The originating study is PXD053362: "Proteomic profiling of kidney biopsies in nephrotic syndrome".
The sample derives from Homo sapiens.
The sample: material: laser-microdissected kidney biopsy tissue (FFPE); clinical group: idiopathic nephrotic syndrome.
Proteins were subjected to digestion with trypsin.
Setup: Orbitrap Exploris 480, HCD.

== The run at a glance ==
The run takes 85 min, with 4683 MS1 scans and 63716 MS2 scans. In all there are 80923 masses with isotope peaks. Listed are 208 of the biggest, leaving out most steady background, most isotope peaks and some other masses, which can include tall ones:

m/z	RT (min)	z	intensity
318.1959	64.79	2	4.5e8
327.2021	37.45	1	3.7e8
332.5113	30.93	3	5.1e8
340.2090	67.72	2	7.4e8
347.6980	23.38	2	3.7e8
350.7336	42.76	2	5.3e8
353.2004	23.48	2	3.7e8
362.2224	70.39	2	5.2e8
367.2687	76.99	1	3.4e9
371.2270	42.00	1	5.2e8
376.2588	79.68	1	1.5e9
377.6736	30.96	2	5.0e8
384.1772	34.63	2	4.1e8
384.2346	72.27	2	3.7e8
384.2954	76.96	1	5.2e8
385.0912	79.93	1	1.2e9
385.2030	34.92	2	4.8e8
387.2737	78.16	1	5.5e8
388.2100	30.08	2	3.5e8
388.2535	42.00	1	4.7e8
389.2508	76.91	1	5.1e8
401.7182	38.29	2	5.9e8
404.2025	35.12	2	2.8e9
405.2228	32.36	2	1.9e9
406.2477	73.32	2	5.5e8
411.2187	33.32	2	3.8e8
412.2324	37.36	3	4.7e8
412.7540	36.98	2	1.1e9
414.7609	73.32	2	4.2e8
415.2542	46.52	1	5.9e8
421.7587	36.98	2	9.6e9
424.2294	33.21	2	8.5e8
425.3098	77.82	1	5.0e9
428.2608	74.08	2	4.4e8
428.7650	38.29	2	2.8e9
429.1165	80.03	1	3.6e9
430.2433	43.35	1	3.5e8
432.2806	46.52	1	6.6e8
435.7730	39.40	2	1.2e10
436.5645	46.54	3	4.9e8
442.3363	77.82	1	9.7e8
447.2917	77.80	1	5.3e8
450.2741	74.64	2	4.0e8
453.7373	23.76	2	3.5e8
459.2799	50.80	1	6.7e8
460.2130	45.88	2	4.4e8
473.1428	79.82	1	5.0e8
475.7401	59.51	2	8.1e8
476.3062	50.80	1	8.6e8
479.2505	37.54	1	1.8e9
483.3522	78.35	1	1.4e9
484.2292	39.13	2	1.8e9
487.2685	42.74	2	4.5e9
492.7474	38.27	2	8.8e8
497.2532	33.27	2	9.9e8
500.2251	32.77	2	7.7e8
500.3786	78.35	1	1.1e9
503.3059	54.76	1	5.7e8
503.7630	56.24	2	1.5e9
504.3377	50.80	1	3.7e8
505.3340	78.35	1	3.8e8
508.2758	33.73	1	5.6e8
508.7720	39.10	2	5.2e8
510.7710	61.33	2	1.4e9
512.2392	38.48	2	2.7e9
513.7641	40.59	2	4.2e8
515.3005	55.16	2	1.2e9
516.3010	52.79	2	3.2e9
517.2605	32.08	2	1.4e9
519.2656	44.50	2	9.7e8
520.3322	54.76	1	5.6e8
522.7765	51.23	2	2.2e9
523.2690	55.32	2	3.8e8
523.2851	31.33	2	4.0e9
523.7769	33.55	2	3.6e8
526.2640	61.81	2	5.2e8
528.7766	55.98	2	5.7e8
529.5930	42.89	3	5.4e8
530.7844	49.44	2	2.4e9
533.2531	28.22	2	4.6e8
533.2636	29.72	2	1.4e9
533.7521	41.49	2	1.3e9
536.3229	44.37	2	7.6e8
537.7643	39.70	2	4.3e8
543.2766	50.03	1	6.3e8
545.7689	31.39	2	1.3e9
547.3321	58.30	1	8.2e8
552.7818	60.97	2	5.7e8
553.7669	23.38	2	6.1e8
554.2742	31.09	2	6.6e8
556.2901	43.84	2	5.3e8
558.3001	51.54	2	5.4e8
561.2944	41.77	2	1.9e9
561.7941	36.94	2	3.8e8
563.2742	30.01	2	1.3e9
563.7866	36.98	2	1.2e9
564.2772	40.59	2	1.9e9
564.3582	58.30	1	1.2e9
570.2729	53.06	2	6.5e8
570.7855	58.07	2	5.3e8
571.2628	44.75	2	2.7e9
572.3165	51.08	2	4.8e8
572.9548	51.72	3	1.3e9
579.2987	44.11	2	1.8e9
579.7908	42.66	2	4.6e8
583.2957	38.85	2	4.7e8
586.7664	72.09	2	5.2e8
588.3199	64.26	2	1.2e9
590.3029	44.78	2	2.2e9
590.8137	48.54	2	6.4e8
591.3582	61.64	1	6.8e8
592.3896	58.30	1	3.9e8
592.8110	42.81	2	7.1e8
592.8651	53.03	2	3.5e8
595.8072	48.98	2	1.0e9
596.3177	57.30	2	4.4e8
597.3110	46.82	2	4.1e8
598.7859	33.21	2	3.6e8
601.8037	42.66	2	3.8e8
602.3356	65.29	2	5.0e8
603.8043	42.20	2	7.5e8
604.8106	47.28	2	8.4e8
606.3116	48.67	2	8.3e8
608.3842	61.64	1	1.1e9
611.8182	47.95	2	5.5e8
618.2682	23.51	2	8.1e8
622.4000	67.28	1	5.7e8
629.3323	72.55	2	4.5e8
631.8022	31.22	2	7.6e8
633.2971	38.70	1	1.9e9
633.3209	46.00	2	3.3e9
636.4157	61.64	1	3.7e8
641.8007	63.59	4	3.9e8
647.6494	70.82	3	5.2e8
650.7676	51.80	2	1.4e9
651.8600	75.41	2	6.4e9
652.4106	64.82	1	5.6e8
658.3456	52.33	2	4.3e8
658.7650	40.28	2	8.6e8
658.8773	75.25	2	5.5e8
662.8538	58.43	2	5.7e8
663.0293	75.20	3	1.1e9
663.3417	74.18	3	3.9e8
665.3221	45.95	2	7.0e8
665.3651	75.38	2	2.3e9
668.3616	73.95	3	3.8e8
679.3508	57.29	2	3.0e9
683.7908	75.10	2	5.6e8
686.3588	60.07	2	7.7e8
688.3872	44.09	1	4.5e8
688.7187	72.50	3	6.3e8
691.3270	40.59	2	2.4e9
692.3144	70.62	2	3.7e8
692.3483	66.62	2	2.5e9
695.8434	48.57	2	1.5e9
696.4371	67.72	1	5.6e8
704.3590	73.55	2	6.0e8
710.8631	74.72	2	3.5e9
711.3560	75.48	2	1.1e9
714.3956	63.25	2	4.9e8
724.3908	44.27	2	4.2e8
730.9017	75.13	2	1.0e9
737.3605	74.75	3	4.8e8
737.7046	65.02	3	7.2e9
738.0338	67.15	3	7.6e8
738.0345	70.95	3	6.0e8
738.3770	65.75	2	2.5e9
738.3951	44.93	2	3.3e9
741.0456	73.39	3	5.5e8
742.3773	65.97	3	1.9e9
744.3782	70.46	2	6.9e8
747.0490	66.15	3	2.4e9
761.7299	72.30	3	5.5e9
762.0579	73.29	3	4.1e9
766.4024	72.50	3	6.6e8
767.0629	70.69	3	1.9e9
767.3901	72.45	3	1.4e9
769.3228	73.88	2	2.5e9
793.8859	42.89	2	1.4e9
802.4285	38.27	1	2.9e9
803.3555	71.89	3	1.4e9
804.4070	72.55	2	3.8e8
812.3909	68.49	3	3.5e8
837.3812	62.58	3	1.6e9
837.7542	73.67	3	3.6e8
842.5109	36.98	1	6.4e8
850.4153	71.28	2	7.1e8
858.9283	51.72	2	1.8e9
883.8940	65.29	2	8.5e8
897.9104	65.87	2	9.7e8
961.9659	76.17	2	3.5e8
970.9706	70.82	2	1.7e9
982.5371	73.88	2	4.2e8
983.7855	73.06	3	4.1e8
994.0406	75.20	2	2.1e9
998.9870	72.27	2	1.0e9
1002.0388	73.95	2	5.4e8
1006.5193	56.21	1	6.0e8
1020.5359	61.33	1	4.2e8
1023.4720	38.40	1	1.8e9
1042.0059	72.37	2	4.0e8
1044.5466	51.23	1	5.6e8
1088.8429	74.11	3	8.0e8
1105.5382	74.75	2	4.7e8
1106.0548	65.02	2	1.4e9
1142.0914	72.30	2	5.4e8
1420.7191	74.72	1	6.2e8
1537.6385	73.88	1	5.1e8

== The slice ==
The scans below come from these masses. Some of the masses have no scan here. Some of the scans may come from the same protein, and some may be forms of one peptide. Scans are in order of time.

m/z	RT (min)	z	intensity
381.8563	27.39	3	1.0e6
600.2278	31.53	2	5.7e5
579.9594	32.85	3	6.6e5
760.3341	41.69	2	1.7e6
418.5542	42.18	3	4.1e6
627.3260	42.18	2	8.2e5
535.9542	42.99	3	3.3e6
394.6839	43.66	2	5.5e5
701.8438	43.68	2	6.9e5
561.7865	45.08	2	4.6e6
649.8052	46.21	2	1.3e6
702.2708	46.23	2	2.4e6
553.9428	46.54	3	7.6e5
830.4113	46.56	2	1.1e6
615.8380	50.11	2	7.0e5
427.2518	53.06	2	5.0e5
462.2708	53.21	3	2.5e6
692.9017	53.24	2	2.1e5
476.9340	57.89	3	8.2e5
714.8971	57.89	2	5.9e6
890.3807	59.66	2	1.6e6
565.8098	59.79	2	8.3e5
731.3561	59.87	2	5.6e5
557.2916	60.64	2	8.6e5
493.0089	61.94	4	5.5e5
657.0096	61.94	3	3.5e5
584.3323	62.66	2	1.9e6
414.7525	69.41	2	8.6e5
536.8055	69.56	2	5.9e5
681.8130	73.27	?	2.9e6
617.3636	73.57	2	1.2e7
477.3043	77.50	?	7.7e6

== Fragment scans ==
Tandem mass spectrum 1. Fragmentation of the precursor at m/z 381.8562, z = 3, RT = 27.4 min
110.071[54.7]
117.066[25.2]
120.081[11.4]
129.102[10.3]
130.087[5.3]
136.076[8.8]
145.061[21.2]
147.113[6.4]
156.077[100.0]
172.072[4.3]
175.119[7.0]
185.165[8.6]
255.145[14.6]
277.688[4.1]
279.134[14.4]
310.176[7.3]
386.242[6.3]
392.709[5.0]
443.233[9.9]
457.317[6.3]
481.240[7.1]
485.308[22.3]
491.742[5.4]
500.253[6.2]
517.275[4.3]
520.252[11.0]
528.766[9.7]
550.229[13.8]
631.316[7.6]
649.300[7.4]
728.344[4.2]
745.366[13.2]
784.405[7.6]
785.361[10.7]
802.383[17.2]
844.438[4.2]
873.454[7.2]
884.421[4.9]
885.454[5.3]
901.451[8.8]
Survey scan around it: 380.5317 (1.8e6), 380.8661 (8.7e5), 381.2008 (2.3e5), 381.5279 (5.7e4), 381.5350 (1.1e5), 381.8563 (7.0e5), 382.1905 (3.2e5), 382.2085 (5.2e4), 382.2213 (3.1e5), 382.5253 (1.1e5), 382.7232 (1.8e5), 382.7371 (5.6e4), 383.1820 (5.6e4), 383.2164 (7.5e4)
Fragment matches: 156.077 y1 +H; 255.145 y2 +V; 481.240 y4 +PE; 784.405 y6 +FR; 392.709 y6^2+; 885.454 y7 +T; 443.233 y7^2+; 500.253 y8^2+ +N; 528.766 y9^2+ +G; 145.061 b2 +SG; 491.742 y8-NH3^2+; 520.252 y9-NH3^2+; 117.066 a2; 172.072 GN internal; 110.071 imm(H); 120.081 imm(F)
Candidate peptides:
1) SGNTFRPEVH (almost certain)

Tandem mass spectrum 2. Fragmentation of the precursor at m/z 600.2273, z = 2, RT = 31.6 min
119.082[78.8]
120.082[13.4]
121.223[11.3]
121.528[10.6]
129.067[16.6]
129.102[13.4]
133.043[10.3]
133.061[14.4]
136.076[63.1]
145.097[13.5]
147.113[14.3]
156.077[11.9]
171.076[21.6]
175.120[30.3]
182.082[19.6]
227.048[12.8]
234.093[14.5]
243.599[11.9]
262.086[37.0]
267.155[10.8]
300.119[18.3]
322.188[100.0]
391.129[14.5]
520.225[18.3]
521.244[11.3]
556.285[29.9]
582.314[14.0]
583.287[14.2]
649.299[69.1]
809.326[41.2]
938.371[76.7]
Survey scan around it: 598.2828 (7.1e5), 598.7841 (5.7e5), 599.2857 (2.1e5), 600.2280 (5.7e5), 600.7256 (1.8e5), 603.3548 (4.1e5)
Fragment matches: 175.120 y1 +R; 322.188 y2 +F; 649.299 y5 +PDD; 809.326 y6 +C(cam); 938.371 y7 +E; 262.086 b2 +TC(cam); 391.129 b3 +E; 234.093 a2; 120.082 imm(F); 133.043 imm(C(cam))
Candidate peptides:
1) TC(cam)EC(cam)PDDFR (almost certain)

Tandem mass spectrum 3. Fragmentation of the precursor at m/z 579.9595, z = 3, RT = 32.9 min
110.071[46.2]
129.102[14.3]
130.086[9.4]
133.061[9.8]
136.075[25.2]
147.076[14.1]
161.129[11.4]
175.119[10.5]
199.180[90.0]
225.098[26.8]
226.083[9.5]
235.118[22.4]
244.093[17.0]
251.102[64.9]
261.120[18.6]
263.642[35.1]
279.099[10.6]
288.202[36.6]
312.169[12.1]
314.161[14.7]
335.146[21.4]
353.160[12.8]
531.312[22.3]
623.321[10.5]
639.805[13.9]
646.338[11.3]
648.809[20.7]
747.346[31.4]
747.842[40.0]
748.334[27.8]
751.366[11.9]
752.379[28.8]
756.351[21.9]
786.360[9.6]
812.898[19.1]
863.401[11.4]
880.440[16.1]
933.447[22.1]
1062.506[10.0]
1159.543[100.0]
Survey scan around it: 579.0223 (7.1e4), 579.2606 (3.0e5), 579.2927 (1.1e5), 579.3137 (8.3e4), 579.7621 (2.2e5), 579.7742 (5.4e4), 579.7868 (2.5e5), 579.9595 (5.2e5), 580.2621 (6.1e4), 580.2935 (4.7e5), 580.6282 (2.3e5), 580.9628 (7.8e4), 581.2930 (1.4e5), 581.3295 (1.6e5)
Fragment matches: 531.312 y4; 646.338 y5 +D; 933.447 y8 +SAE; 1062.506 y9 +E; 1159.543 y10 +P; 648.809 y11^2+ +H; 756.351 y13^2+ +QS; 812.898 y14^2+ +I; 129.102 y1-H2O; 130.086 y1-NH3; 639.805 y11-H2O^2+; 747.346 y13-H2O^2+; 747.842 y13-NH3^2+; 199.180 a2; 225.098 SH internal; 235.118 HP internal; 110.071 imm(H)
Candidate peptides:
1) LIQSHPESAEDLQE(me)K (highly likely)

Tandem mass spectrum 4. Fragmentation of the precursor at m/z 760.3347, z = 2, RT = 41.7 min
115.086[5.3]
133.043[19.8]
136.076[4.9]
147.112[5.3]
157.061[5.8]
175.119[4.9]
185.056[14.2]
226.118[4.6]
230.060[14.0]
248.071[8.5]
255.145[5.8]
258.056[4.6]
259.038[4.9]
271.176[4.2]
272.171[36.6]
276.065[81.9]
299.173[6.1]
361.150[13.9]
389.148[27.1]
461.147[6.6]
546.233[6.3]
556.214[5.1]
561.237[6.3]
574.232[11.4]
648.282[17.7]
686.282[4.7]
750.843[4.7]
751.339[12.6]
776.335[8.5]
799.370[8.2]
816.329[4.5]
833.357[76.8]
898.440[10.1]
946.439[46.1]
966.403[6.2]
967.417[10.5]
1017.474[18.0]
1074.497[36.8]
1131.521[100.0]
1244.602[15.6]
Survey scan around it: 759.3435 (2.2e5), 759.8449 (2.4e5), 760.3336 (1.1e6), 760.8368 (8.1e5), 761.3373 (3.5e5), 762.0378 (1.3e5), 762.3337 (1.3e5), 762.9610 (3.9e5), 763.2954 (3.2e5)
Fragment matches: 175.119 y1 +R; 272.171 y2 +P; 648.282 y5 +SC(cam)E; 776.335 y6 +Q; 833.357 y7 +G; 946.439 y8 +L; 1017.474 y9 +A; 1074.497 y10 +G; 1131.521 y11 +G; 1244.602 y12 +I; 276.065 b2 +C(cam)D; 389.148 b3 +I; 574.232 b6 +GGA; 255.145 y2-NH3; 816.329 y7-NH3; 258.056 b2-H2O; 556.214 b6-H2O; 133.043 a1; 248.071 a2; 361.150 a3; 546.233 a6; 299.173 LGQ internal
Candidate peptides:
1) C(cam)DIGGALGQSC(cam)EPR (almost certain)

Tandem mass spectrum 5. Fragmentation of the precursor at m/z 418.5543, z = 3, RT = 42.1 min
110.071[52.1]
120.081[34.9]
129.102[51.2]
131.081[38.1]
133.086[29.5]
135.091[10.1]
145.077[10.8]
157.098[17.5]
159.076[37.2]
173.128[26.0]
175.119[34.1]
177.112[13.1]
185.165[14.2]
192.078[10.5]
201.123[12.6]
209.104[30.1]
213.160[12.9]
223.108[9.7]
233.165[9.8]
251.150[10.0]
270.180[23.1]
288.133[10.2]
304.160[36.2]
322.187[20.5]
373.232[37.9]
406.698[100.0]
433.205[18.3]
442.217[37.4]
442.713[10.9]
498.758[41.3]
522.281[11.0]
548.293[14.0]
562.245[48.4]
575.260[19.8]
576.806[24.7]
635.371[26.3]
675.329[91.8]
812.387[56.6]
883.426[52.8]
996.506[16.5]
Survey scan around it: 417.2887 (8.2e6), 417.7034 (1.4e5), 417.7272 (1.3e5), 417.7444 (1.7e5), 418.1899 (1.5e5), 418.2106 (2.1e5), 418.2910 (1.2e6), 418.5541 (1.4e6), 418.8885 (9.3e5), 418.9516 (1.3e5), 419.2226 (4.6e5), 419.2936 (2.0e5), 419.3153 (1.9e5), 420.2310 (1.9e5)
Fragment matches: 175.119 y1 +R; 304.160 y2 +E; 433.205 y3 +E; 562.245 y4 +E; 675.329 y5 +L; 812.387 y6 +H; 406.698 y6^2+; 883.426 y7 +A; 442.217 y7^2+; 996.506 y8 +L; 498.758 y8^2+; 548.293 y9^2+ +V; 576.806 y10^2+ +G; 159.076 b2 +TG; 131.081 a2; 129.102 GV-CO internal; 157.098 GV internal; 185.165 VL-CO internal; 209.104 AH internal; 213.160 VL internal; 251.150 HL internal; 270.180 GVL internal; 322.187 LAH internal; 110.071 imm(H)
Candidate peptides:
1) TGVLAHLEEER (almost certain)

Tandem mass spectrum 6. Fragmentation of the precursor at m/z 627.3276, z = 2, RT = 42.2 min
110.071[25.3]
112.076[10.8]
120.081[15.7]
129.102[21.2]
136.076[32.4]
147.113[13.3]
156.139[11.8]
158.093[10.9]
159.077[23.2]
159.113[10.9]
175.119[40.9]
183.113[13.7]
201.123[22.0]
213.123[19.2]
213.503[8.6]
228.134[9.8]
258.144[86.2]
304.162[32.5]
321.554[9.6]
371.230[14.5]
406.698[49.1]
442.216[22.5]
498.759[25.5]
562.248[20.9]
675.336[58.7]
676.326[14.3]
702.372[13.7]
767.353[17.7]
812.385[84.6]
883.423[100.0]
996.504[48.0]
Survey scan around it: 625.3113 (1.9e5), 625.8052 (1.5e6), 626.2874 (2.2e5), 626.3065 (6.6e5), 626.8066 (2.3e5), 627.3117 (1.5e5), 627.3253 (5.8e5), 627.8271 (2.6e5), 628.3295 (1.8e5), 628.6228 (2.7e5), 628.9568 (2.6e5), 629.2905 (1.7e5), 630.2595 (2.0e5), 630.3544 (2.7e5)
Same neutral mass as scan 5, at another charge and at about the same time. Shared peaks include scan 5's y4, y5, y6, y6^2+, y7, y7^2+, y8 and y8^2+.
Fragment matches: 175.119 y1 +R; 304.162 y2 +E; 562.248 y4 +EE; 675.336 y5 +L; 812.385 y6 +H; 406.698 y6^2+; 883.423 y7 +A; 442.216 y7^2+; 996.504 y8 +L; 498.759 y8^2+; 159.077 b2 +TG; 258.144 b3 +V; 371.230 b4 +L; 158.093 y1-NH3; 110.071 imm(H)
Candidate peptides:
1) TGVLAHLEEER (almost certain)

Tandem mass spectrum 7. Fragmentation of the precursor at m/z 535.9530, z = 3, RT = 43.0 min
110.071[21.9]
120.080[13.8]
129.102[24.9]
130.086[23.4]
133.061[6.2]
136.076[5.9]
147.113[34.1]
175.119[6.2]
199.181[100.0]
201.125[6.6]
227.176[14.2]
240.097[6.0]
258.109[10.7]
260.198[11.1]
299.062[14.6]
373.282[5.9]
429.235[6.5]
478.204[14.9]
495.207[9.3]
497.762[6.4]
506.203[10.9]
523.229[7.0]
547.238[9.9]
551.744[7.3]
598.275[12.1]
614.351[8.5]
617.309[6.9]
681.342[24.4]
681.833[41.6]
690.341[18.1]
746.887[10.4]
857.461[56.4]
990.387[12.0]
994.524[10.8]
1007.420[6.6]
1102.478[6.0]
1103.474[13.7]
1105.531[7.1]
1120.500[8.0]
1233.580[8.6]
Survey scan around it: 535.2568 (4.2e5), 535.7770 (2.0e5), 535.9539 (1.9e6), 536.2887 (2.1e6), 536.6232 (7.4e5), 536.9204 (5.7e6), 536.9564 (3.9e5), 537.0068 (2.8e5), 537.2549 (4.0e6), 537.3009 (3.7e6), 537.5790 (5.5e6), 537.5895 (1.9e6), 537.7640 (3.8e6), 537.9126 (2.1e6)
Fragment matches: 147.113 y1 +K; 260.198 y2 +I; 373.282 y3 +L; 857.461 y7; 429.235 y7^2+; 994.524 y8 +H; 497.762 y8^2+; 690.341 y11^2+ +QEQ; 746.887 y12^2+ +I; 227.176 b2 +LI; 1233.580 b10; 129.102 y1-H2O; 130.086 y1-NH3; 617.309 y10-H2O^2+; 681.342 y11-H2O^2+; 681.833 y11-NH3^2+; 199.181 a2; 240.097 QE-H2O internal; 258.109 QE internal; 523.229 QEQH internal; 598.275 PEEEL internal; 110.071 imm(H)
Candidate peptides:
1) LIQEQHPEEELIK (almost certain)

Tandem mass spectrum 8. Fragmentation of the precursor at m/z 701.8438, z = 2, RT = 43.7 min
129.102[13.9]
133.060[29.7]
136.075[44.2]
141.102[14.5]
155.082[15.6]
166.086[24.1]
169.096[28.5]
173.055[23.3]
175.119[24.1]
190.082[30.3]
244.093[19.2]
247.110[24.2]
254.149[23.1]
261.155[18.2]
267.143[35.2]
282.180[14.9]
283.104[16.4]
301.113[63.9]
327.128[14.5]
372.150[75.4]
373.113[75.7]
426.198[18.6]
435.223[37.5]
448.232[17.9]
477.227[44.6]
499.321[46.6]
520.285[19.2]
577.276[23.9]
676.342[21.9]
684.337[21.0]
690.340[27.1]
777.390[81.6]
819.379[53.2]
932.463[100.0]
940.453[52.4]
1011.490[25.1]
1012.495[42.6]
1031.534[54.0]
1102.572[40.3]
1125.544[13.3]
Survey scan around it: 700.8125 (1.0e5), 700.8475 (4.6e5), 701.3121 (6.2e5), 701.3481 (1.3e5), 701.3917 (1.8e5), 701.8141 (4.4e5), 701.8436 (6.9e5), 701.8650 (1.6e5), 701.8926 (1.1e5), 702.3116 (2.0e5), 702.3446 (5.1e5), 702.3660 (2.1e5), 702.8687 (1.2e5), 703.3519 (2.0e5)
Fragment matches: 261.155 y3 +GGK; 477.227 y5 +SE; 690.340 y7 +NV; 819.379 y8 +E; 932.463 y9 +L; 1031.534 y10 +V; 1102.572 y11 +A; 173.055 b2 +DG; 301.113 b3 +Q; 372.150 b4 +A; 129.102 y1-H2O; 283.104 b3-H2O
Candidate peptides:
1) DGQAVLENVSEGGK (almost certain)
Likely interfering peptide: ENM(ox)AYTVEC(cam)LR, 2+, precursor 701.31. Ions: 175.119 y1; 244.093 b2; 448.232 y3; 577.276 y4; 676.342 y5; 777.390 y6; 940.453 y7; 1011.490 y8

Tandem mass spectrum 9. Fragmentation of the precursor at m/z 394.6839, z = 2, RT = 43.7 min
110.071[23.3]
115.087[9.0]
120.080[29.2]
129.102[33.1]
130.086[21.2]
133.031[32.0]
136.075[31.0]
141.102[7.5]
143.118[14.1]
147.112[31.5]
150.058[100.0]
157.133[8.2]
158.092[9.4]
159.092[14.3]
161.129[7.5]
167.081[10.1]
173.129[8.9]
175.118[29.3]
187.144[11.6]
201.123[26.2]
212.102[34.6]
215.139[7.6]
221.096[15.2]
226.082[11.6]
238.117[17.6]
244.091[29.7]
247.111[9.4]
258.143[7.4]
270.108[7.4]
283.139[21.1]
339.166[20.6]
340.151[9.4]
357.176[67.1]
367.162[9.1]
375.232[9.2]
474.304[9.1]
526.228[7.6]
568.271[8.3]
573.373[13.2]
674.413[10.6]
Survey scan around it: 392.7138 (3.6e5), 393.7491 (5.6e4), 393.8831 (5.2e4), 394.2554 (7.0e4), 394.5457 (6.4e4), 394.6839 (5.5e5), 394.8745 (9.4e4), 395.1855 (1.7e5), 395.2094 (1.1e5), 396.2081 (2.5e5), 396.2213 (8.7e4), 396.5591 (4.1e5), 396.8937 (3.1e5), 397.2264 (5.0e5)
Fragment matches: 150.058 y1 +M; 221.096 y2 +A; 244.091 b2 +QD; 357.176 b3 +L; 568.271 b5 +PN; 226.082 b2-H2O; 339.166 b3-H2O; 340.151 b3-NH3; 283.139 PNA internal
Candidate peptides:
1) QDLPNAM (highly likely)

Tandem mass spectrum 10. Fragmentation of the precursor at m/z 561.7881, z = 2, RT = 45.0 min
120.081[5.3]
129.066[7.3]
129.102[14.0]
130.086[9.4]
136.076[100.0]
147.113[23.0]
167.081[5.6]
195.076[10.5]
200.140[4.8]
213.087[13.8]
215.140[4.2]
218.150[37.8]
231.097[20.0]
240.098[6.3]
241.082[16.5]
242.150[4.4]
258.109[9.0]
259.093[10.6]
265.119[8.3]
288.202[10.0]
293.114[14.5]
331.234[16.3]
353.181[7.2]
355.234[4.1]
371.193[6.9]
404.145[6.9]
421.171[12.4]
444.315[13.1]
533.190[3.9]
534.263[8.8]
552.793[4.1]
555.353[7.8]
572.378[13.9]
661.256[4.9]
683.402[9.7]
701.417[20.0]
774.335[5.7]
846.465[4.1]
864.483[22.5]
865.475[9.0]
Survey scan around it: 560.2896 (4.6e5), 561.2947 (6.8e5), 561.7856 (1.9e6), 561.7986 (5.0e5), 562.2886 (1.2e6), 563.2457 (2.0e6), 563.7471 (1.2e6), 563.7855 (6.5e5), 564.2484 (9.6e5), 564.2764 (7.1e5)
Fragment matches: 147.113 y1 +K; 331.234 y3 +AL; 444.315 y4 +I; 258.109 b2 +(fo)-TQ; 421.171 b3 +Y; 129.102 y1-H2O; 130.086 y1-NH3; 555.353 y5-H2O; 240.098 b2-H2O; 241.082 b2-NH3; 404.145 b3-NH3; 533.190 b4-NH3; 774.335 b6-H2O; 231.097 EE-CO internal; 259.093 EE internal; 265.119 YE-CO internal; 293.114 YE internal; 136.076 imm(Y)
Candidate peptides:
1) (fo)-TQYEEIALK (highly likely)

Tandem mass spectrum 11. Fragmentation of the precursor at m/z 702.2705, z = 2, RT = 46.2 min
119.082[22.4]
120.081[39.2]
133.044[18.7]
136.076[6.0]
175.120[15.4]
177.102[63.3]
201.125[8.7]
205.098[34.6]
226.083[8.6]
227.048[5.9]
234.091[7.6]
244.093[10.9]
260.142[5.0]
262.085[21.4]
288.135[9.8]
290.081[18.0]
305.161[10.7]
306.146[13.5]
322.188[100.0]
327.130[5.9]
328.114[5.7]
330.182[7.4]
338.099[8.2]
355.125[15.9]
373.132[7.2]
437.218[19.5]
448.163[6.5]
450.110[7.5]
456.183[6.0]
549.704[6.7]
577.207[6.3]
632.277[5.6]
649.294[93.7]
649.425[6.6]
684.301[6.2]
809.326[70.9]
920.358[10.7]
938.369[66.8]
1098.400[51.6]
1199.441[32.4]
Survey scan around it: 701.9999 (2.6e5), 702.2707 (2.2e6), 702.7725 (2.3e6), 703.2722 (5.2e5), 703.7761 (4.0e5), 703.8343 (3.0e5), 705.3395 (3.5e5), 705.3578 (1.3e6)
Against scan 2, this peptide measures about 204.09 Da heavier. Recurring here: scan 2's y1, y2, y5, y6 and y7.
Fragment matches: 175.120 y1 +R; 322.188 y2 +F; 437.218 y3 +D; 649.294 y5 +PD; 809.326 y6 +C(cam); 938.369 y7 +E; 1098.400 y8 +C(cam); 549.704 y8^2+; 1199.441 y9 +T; 205.098 b2 +GF; 306.146 b3 +T; 305.161 y2-NH3; 920.358 y7-H2O; 288.135 b3-H2O; 448.163 b4-H2O; 577.207 b5-H2O; 177.102 a2; 234.091 TC(cam)-CO internal; 262.085 TC(cam) internal; 290.081 C(cam)E internal; 328.114 PDD internal; 450.110 C(cam)EC(cam) internal; 120.081 imm(F); 133.044 imm(C(cam))
Candidate peptides:
1) GFTC(cam)EC(cam)PDDFR (almost certain)

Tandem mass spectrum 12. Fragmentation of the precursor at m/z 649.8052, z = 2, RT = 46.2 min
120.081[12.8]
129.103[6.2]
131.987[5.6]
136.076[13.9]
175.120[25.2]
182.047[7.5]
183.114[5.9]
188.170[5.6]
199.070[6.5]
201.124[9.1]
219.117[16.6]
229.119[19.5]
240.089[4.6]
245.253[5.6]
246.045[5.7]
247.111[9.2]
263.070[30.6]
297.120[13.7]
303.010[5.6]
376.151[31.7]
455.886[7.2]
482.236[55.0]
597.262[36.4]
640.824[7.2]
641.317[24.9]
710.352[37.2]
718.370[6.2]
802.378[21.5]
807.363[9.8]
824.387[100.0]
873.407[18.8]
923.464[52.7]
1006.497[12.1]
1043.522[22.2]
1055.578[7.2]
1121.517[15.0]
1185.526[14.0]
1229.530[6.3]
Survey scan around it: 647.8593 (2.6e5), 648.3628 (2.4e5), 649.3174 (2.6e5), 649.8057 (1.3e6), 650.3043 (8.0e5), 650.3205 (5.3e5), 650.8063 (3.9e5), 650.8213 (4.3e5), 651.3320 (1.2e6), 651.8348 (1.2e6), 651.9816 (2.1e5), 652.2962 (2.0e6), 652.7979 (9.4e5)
Fragment matches: 175.120 y1 +R; 482.236 y4 +GSY; 597.262 y5 +D; 710.352 y6 +L; 824.387 y7 +N; 923.464 y8 +V; 1185.526 y10 +DM(ox); 229.119 b2 +ID; 376.151 b3 +M(ox); 807.363 y7-NH3; 1006.497 y9-CH4SO; 1121.517 y10-CH4SO; 201.124 a2; 219.117 M(ox)V-CO internal; 247.111 M(ox)V internal; 263.070 DM(ox) internal; 136.076 imm(Y)
Candidate peptides:
1) IDM(ox)VNLDGSYR (almost certain)

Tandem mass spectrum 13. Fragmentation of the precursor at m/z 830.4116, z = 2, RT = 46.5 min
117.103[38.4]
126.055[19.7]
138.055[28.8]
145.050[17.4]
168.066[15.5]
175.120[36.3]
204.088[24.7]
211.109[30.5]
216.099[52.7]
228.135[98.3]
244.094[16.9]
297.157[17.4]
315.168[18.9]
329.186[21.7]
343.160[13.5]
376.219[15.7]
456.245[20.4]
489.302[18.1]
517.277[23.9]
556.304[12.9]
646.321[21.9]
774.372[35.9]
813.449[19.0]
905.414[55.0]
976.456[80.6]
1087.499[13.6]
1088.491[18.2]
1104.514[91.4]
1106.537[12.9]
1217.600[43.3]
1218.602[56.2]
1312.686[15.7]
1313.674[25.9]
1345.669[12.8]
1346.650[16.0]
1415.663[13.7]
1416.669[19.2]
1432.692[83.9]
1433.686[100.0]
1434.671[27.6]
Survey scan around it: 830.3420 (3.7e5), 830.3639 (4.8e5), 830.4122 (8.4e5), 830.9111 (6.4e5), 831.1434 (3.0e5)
Fragment matches: 175.120 y1 +R; 517.277 y4 +NVE; 646.321 y5 +E; 774.372 y6 +Q; 905.414 y7 +M; 976.456 y8 +A; 1104.514 y9 +Q; 1217.600 y10 +L; 1345.669 y11 +Q; 1432.692 y12 +S; 228.135 b2 +VQ; 315.168 b3 +S; 556.304 b5 +QL; 1087.499 y9-NH3; 1415.663 y12-NH3; 211.109 b2-NH3; 297.157 b3-H2O; 216.099 QS internal; 244.094 EN internal; 329.186 SQL internal; 343.160 ENV internal; 1218.602 y10 13C; 1416.669 y12-NH3 13C; 1433.686 y12 13C
Candidate peptides:
1) VQSQLQAMQENVER (almost certain)

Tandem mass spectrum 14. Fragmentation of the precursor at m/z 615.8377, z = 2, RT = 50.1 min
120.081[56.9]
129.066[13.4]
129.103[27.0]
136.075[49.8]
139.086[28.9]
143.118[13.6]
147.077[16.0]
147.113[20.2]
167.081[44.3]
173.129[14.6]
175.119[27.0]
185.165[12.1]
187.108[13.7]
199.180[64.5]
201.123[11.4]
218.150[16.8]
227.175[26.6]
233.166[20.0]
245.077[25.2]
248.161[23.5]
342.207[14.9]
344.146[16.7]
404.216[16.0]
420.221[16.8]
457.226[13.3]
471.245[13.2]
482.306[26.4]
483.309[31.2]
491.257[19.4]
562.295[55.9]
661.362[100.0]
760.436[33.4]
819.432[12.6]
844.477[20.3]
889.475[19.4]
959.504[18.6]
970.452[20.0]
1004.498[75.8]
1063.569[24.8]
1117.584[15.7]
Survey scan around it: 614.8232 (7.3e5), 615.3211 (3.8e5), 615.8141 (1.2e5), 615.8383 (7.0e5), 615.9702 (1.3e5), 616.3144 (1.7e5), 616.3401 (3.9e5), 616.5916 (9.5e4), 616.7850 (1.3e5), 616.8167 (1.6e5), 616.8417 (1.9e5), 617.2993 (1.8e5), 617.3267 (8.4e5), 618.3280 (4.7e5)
Fragment matches: 175.119 y1 +R; 420.221 y4 +GST; 491.257 y5 +A; 562.295 y6 +A; 661.362 y7 +V; 760.436 y8 +V; 889.475 y9 +E; 1004.498 y10 +D; 1117.584 y11 +L; 227.175 b2 +LL; 342.207 b3 +D; 471.245 b4 +E; 199.180 a2; 129.066 AG internal; 245.077 DE internal; 344.146 DEV internal; 457.226 LDEV internal
Candidate peptides:
1) LLDEVVAAGSTR (almost certain)

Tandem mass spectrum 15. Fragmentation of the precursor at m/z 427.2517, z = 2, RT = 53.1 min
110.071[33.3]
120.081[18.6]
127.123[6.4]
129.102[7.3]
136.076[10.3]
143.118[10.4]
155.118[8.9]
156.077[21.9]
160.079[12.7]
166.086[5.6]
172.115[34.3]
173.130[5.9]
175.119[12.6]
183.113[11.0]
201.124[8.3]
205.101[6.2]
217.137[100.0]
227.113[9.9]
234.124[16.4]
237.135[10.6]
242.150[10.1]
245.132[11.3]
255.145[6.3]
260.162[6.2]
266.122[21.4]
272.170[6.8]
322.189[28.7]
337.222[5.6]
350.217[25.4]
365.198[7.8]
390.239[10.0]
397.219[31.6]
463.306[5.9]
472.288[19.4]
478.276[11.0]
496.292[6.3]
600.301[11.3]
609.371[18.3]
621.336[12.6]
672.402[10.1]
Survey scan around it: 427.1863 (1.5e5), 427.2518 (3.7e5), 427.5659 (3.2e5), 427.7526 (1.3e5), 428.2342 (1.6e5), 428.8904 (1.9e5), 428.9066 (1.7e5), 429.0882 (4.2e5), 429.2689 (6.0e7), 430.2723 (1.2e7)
Fragment matches: 260.162 y2 +QL; 397.219 y3 +H; 496.292 y4 +V; 609.371 y5 +L; 245.132 b2 +MI; 242.150 y2-H2O; 478.276 y4-H2O; 217.137 a2; 350.217 LVH internal; 463.306 ILVH internal; 110.071 imm(H)
Candidate peptides:
1) MILVHQL (more likely than not)

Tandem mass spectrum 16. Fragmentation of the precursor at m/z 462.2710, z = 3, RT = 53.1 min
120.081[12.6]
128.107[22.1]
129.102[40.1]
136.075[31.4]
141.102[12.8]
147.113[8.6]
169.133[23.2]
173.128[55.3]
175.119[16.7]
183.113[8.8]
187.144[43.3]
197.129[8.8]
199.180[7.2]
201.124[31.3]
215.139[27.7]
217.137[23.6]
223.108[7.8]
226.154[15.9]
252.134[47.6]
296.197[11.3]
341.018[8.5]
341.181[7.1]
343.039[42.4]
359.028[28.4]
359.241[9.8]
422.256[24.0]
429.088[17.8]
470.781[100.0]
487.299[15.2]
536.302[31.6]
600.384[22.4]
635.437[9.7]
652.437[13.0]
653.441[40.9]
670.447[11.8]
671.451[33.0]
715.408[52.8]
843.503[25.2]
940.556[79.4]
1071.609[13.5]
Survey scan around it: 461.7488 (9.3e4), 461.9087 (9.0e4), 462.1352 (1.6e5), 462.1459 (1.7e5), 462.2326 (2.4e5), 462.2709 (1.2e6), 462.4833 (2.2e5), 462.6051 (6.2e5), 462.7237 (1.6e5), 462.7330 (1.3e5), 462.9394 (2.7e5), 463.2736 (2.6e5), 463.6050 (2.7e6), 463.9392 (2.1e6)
Fragment matches: 175.119 y1 +R; 359.241 y3 +LA; 487.299 y4 +Q; 600.384 y5 +I; 715.408 y6 +D; 843.503 y7 +K; 422.256 y7^2+; 940.556 y8 +P; 470.781 y8^2+; 536.302 y9^2+ +M; 201.124 b2 +VT; 183.113 b2-H2O; 296.197 b3-H2O; 173.128 a2; 187.144 TI-CO internal; 197.129 TI-H2O internal; 215.139 TI internal; 226.154 PK internal; 341.181 PKD internal
Candidate peptides:
1) VTIMPKDIQLAR (almost certain)

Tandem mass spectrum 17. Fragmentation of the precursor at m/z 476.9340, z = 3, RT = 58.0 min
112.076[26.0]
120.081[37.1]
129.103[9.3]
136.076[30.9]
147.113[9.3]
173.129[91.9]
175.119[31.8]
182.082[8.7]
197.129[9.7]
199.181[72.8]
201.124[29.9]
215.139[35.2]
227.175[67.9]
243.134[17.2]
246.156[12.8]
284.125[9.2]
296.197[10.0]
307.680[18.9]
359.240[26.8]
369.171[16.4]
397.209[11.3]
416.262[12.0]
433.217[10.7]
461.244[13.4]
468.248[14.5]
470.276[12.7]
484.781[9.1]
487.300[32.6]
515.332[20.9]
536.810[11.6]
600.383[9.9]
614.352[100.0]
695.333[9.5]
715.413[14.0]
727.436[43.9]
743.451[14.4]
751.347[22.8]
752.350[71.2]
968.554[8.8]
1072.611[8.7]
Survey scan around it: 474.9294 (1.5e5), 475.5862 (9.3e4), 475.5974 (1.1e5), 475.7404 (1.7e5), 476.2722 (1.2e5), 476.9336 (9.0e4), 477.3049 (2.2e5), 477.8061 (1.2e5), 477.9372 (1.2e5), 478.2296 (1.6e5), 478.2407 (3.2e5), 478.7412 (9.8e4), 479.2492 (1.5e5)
Relative to scan 16, this peptide measures about 43.99 Da heavier. The peaks in common include scan 16's b2, y1, y3, y4, y5 and y6.
Fragment matches: 175.119 y1 +R; 246.156 y2 +A; 359.240 y3 +L; 487.300 y4 +Q; 600.383 y5 +I; 715.413 y6 +D; 968.554 y8 +PK(fo); 484.781 y8^2+; 201.124 b2 +VT; 461.244 b4 +IM(ox); 470.276 y4-NH3; 296.197 b3-H2O; 173.129 a2
Candidate peptides:
1) VTIM(ox)PK(fo)DIQLAR (highly likely)

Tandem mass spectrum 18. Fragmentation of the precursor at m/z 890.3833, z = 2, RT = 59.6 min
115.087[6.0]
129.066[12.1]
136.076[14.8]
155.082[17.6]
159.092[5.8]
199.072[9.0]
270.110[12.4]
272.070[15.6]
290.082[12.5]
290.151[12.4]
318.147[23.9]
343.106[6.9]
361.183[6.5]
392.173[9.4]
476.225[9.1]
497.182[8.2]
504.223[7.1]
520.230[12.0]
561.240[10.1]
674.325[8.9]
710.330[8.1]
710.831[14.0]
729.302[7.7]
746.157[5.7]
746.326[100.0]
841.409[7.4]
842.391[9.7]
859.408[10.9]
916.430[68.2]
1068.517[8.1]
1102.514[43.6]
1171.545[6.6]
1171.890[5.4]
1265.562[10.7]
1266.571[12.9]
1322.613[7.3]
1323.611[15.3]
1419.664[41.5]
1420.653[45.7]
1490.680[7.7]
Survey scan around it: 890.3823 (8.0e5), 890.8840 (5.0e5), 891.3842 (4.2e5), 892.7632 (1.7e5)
Fragment matches: 392.173 y3 +GC(cam)R; 520.230 y4 +Q; 746.326 y6 +PE; 859.408 y7 +L; 916.430 y8 +G; 1102.514 y9 +W; 1265.562 y10 +Y; 1322.613 y11 +G; 1419.664 y12 +P; 710.330 y12^2+; 1490.680 y13 +A; 290.082 b2 +EC(cam); 729.302 y6-NH3; 841.409 y7-H2O; 842.391 y7-NH3; 272.070 b2-H2O; 343.106 b3-H2O; 497.182 b5-H2O; 155.082 PG internal; 318.147 PGY internal; 504.223 PGYW internal; 136.076 imm(Y); 159.092 imm(W); 1266.571 y10 13C
Candidate peptides:
1) EC(cam)APGYWGLPEQGC(cam)R (almost certain)

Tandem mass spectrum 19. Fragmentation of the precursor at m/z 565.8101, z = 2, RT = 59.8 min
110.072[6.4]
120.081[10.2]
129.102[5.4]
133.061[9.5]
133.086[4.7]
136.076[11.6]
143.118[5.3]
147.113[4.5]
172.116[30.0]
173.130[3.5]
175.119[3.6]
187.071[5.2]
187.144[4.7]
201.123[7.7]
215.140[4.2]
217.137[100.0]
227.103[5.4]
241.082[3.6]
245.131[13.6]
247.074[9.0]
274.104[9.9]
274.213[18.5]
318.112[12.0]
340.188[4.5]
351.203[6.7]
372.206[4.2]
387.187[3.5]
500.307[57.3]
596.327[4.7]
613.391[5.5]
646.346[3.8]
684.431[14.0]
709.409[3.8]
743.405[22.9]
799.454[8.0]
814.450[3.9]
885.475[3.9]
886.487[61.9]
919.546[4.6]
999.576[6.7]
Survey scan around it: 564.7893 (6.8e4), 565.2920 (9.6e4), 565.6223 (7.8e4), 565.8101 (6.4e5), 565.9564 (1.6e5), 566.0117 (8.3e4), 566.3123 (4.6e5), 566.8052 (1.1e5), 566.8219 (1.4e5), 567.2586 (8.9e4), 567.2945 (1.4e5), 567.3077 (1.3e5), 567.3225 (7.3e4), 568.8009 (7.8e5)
Fragment matches: 147.113 y1 +K; 500.307 y4 +PE(me)L; 613.391 y5 +I; 684.431 y6 +A; 799.454 y7 +D; 886.487 y8 +S; 999.576 y9 +I; 245.131 b2 +MI; 129.102 y1-H2O; 217.137 a2; 173.130 IS-CO internal; 187.071 DA internal; 201.123 IS internal; 274.104 SDA internal; 387.187 ISDA internal
Candidate peptides:
1) MISDAIPE(me)LK (less likely)
2) MISDAIPELK(me) (less likely)
The fragments leave the site open.

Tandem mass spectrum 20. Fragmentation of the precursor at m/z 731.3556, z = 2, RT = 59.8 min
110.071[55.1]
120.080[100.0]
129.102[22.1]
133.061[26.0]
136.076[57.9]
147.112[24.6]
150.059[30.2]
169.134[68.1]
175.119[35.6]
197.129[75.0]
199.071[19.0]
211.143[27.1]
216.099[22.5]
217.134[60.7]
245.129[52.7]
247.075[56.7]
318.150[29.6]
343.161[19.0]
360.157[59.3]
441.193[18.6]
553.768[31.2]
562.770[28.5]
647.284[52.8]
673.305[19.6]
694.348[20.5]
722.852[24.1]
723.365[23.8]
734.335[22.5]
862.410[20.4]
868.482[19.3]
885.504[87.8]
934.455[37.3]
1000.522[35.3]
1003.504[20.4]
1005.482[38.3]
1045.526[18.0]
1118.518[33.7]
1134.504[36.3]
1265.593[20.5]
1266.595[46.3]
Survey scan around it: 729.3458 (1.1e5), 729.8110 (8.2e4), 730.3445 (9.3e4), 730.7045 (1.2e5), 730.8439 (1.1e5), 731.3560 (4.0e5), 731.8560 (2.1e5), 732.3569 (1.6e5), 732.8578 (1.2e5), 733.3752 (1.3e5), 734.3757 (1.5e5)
Fragment matches: none
Candidate peptides: no peptide assigned

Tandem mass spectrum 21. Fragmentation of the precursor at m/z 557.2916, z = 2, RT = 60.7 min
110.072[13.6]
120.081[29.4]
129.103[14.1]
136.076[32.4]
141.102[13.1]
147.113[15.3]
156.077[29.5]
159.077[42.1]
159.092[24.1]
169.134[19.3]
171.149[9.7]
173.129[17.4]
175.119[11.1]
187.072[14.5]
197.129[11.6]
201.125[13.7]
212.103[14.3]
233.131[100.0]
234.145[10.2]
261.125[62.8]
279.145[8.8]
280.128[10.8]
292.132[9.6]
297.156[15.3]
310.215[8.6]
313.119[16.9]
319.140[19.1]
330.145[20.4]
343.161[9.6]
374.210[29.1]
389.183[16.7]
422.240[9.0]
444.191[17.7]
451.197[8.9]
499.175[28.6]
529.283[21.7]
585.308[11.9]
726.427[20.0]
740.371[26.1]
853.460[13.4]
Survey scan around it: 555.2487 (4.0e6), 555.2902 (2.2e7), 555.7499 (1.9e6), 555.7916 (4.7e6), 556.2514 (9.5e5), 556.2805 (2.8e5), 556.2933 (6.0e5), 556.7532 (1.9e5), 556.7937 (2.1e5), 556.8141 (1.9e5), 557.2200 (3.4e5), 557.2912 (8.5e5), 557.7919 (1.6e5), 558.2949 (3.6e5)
Fragment matches: 156.077 y1 +H; 319.140 y2 +Y; 529.283 y4 +PL; 740.371 y6 +PN; 853.460 y7 +L; 261.125 b2 +M(ox)I; 374.210 b3 +L; 585.308 b5 +PN; 197.129 b2-CH4SO; 310.215 b3-CH4SO; 233.131 a2; 212.103 PN internal; 422.240 LPNP internal; 110.072 imm(H); 136.076 imm(Y)
Candidate peptides:
1) M(ox)ILPNPLYH (almost certain)

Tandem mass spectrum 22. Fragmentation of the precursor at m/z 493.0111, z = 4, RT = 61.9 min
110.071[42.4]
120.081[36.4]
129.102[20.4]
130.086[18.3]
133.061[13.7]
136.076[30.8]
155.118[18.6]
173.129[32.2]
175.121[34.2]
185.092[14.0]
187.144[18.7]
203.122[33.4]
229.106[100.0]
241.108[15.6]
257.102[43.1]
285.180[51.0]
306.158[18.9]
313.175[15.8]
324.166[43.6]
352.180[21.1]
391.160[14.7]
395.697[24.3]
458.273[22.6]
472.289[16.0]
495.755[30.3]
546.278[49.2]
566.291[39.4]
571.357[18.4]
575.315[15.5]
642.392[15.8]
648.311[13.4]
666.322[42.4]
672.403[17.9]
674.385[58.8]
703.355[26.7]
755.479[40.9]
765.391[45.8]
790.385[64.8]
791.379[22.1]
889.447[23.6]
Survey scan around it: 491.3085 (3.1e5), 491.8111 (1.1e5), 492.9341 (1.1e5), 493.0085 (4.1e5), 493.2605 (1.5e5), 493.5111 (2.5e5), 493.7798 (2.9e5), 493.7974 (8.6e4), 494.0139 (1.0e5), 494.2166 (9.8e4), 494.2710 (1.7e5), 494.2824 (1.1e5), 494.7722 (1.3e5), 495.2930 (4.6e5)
Fragment matches: 175.121 y1 +R; 566.291 y4 +YLD; 703.355 y5 +H; 352.180 y5^2+; 790.385 y6 +S; 395.697 y6^2+; 889.447 y7 +V; 495.755 y8^2+ +T; 546.278 y9^2+ +T; 324.166 b3 +SVH; 666.322 b7; 765.391 b8 +V; 306.158 b3-H2O; 648.311 b7-H2O; 185.092 PS internal; 110.071 imm(H); 136.076 imm(Y)
Candidate peptides:
1) SVHPSTGVITTVSHYLDR (almost certain)

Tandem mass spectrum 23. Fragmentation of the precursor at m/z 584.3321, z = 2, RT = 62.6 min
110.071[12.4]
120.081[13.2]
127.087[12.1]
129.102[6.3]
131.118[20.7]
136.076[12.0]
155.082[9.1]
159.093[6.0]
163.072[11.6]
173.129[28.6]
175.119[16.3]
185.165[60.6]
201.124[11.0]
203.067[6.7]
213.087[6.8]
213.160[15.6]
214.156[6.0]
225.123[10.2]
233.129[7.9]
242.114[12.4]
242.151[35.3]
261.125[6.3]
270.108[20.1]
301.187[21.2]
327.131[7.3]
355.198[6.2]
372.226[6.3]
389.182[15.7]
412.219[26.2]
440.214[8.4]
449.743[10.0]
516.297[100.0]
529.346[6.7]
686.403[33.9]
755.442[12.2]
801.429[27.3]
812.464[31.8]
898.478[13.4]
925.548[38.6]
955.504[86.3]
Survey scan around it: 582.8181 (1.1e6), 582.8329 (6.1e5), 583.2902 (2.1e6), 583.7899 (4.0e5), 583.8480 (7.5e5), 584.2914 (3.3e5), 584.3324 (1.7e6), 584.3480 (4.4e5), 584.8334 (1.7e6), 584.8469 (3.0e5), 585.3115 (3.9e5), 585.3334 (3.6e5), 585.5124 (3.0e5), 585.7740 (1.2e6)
Fragment matches: 175.119 y1 +R; 516.297 y4 +PIM; 686.403 y6 +GI; 801.429 y7 +D; 898.478 y8 +P; 449.743 y8^2+; 955.504 y9 +G; 213.160 b2 +LV; 185.165 a2; 127.087 GP-CO internal; 155.082 GP internal; 213.087 PD internal; 270.108 GPD internal; 327.131 GPDG internal
Candidate peptides:
1) LVGPDGIPIMR (almost certain)

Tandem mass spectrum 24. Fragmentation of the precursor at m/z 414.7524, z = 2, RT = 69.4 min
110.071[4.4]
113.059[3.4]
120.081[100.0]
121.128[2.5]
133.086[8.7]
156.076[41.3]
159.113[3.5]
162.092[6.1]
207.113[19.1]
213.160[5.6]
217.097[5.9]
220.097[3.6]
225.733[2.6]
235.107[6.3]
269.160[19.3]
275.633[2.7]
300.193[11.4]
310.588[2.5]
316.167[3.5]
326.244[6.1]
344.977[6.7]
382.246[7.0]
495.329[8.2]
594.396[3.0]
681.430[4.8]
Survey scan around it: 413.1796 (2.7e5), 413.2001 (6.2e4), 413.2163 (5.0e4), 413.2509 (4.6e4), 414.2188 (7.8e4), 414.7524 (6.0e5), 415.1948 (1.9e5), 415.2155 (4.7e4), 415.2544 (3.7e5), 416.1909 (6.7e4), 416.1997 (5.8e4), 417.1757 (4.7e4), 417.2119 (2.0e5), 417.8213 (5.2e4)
Fragment matches: 156.076 y1 +H; 269.160 y2 +L; 382.246 y3 +L; 495.329 y4 +L; 594.396 y5 +V; 681.430 y6 +S; 235.107 b2 +FS; 217.097 b2-H2O; 316.167 b3-H2O; 207.113 a2; 213.160 VL internal; 300.193 SVL internal; 326.244 VLL internal; 110.071 imm(H); 120.081 imm(F)
Candidate peptides:
1) FSVLLLH (almost certain)

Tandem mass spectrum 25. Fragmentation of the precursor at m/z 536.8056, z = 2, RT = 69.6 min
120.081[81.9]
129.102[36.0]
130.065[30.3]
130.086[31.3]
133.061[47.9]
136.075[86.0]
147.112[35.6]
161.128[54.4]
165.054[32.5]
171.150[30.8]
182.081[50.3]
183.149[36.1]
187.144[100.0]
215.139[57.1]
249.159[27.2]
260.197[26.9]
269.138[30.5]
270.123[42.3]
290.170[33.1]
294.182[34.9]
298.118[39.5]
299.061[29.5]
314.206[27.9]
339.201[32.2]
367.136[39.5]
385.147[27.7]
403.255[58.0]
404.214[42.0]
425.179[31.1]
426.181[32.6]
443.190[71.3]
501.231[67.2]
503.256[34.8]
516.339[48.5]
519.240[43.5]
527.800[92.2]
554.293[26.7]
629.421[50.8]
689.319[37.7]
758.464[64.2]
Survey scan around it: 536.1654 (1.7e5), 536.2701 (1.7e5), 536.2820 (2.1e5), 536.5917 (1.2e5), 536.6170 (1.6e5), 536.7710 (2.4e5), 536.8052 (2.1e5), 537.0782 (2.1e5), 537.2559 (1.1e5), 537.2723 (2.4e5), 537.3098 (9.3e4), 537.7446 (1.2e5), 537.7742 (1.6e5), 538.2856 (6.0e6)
Fragment matches: 147.112 y1 +K; 290.170 y2 +E(me); 403.255 y3 +L; 516.339 y4 +L; 629.421 y5 +L; 758.464 y6 +E; 129.102 y1-H2O; 130.086 y1-NH3; 298.118 b2-NH3; 527.800 parent-H2O^2+
Candidate peptides:
1) QWELLLE(me)K (highly likely)

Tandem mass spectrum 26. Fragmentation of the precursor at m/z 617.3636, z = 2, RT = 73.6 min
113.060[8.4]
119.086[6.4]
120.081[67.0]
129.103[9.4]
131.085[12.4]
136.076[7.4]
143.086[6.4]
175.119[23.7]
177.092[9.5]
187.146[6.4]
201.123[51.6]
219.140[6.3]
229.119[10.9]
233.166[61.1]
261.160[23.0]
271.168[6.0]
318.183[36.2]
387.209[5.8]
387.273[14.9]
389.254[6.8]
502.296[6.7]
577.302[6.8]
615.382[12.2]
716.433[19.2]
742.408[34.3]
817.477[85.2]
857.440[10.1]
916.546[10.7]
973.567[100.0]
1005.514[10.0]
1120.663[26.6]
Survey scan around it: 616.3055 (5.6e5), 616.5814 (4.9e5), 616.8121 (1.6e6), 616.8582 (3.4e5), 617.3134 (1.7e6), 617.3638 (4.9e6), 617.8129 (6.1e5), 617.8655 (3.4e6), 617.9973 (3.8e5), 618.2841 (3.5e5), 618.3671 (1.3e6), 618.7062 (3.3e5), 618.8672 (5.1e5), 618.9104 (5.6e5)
Fragment matches: 175.119 y1 +R; 387.273 y3 +IV; 502.296 y4 +D; 615.382 y5 +L; 716.433 y6 +T; 817.477 y7 +T; 916.546 y8 +V; 973.567 y9 +G; 261.160 b2 +IF; 318.183 b3 +G; 233.166 a2; 201.123 VT internal; 229.119 LD internal; 120.081 imm(F)
Candidate peptides:
1) IFGVTTLDIVR (almost certain)

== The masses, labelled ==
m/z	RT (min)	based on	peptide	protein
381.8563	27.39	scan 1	SGNTFRPEVH	IGHA1 (or a close relative)
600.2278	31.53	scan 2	TC(cam)EC(cam)PDDFR	LRP2
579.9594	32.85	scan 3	LIQSHPESAEDLQE(me)K	SPTAN1
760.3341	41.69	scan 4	C(cam)DIGGALGQSC(cam)EPR	LAMA5
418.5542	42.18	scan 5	TGVLAHLEEER	MYH11
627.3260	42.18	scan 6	TGVLAHLEEER	MYH11
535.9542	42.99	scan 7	LIQEQHPEEELIK	SPTAN1
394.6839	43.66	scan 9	QDLPNAM	ARF1 (or a close relative)
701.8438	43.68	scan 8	DGQAVLENVSEGGK	RENBP
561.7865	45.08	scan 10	(fo)-TQYEEIALK	KRT71 (or a close relative), a contaminant
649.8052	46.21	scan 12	IDM(ox)VNLDGSYR	LRP2
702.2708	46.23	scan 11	GFTC(cam)EC(cam)PDDFR	LRP2
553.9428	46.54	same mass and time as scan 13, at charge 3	VQSQLQAMQENVER	LAMA5
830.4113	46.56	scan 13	VQSQLQAMQENVER	LAMA5
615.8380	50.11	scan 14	LLDEVVAAGSTR	ACSF2
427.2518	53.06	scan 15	MILVHQL (uncertain)	LRP2, if the peptide is right
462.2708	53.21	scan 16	VTIMPKDIQLAR	H3-3A (or a close relative)
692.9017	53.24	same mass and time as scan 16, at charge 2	VTIMPKDIQLAR	H3-3A (or a close relative)
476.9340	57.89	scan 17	VTIM(ox)PK(fo)DIQLAR	H3-3A (or a close relative)
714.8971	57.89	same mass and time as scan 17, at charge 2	VTIM(ox)PK(fo)DIQLAR	H3-3A (or a close relative)
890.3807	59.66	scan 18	EC(cam)APGYWGLPEQGC(cam)R	LAMA5
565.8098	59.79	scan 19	MISDAIPE(me)LK (only a guess)	MDH2, if the peptide is right
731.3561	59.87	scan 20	unlabelled	-
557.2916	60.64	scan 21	M(ox)ILPNPLYH	ACSF2
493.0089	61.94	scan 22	SVHPSTGVITTVSHYLDR	DSC3, a contaminant
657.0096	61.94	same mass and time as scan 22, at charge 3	SVHPSTGVITTVSHYLDR	DSC3, a contaminant
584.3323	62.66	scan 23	LVGPDGIPIMR	GPX3
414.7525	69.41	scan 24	FSVLLLH	ABHD14B
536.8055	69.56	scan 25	QWELLLE(me)K	SPTAN1
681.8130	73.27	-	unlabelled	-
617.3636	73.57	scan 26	IFGVTTLDIVR	MDH2
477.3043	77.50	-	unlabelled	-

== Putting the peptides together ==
- Scans 2, 11 and 12: 3 peptides of Low-density lipoprotein receptor-related protein 2 (LRP2, P98164). These scans cover residues 491-501 and 3488-3498 of its 4655 residues. Scan 15 may belong here too.
- Scans 3, 7 and 25: 3 peptides of Spectrin alpha chain, non-erythrocytic 1 (SPTAN1, Q13813). These scans cover residues 130-137, 215-227 and 1299-1313 of its 2472 residues.
- Scans 4, 13 and 18: 3 peptides of Laminin subunit alpha-5 (LAMA5, O15230). These scans cover residues 831-844, 2101-2115 and 2646-2659 of its 3695 residues.
- Scans 14 and 21: 2 peptides of Medium-chain acyl-CoA ligase ACSF2, mitochondrial (ACSF2, Q96CM8). These scans cover residues 228-239 and 303-311 of its 615 residues.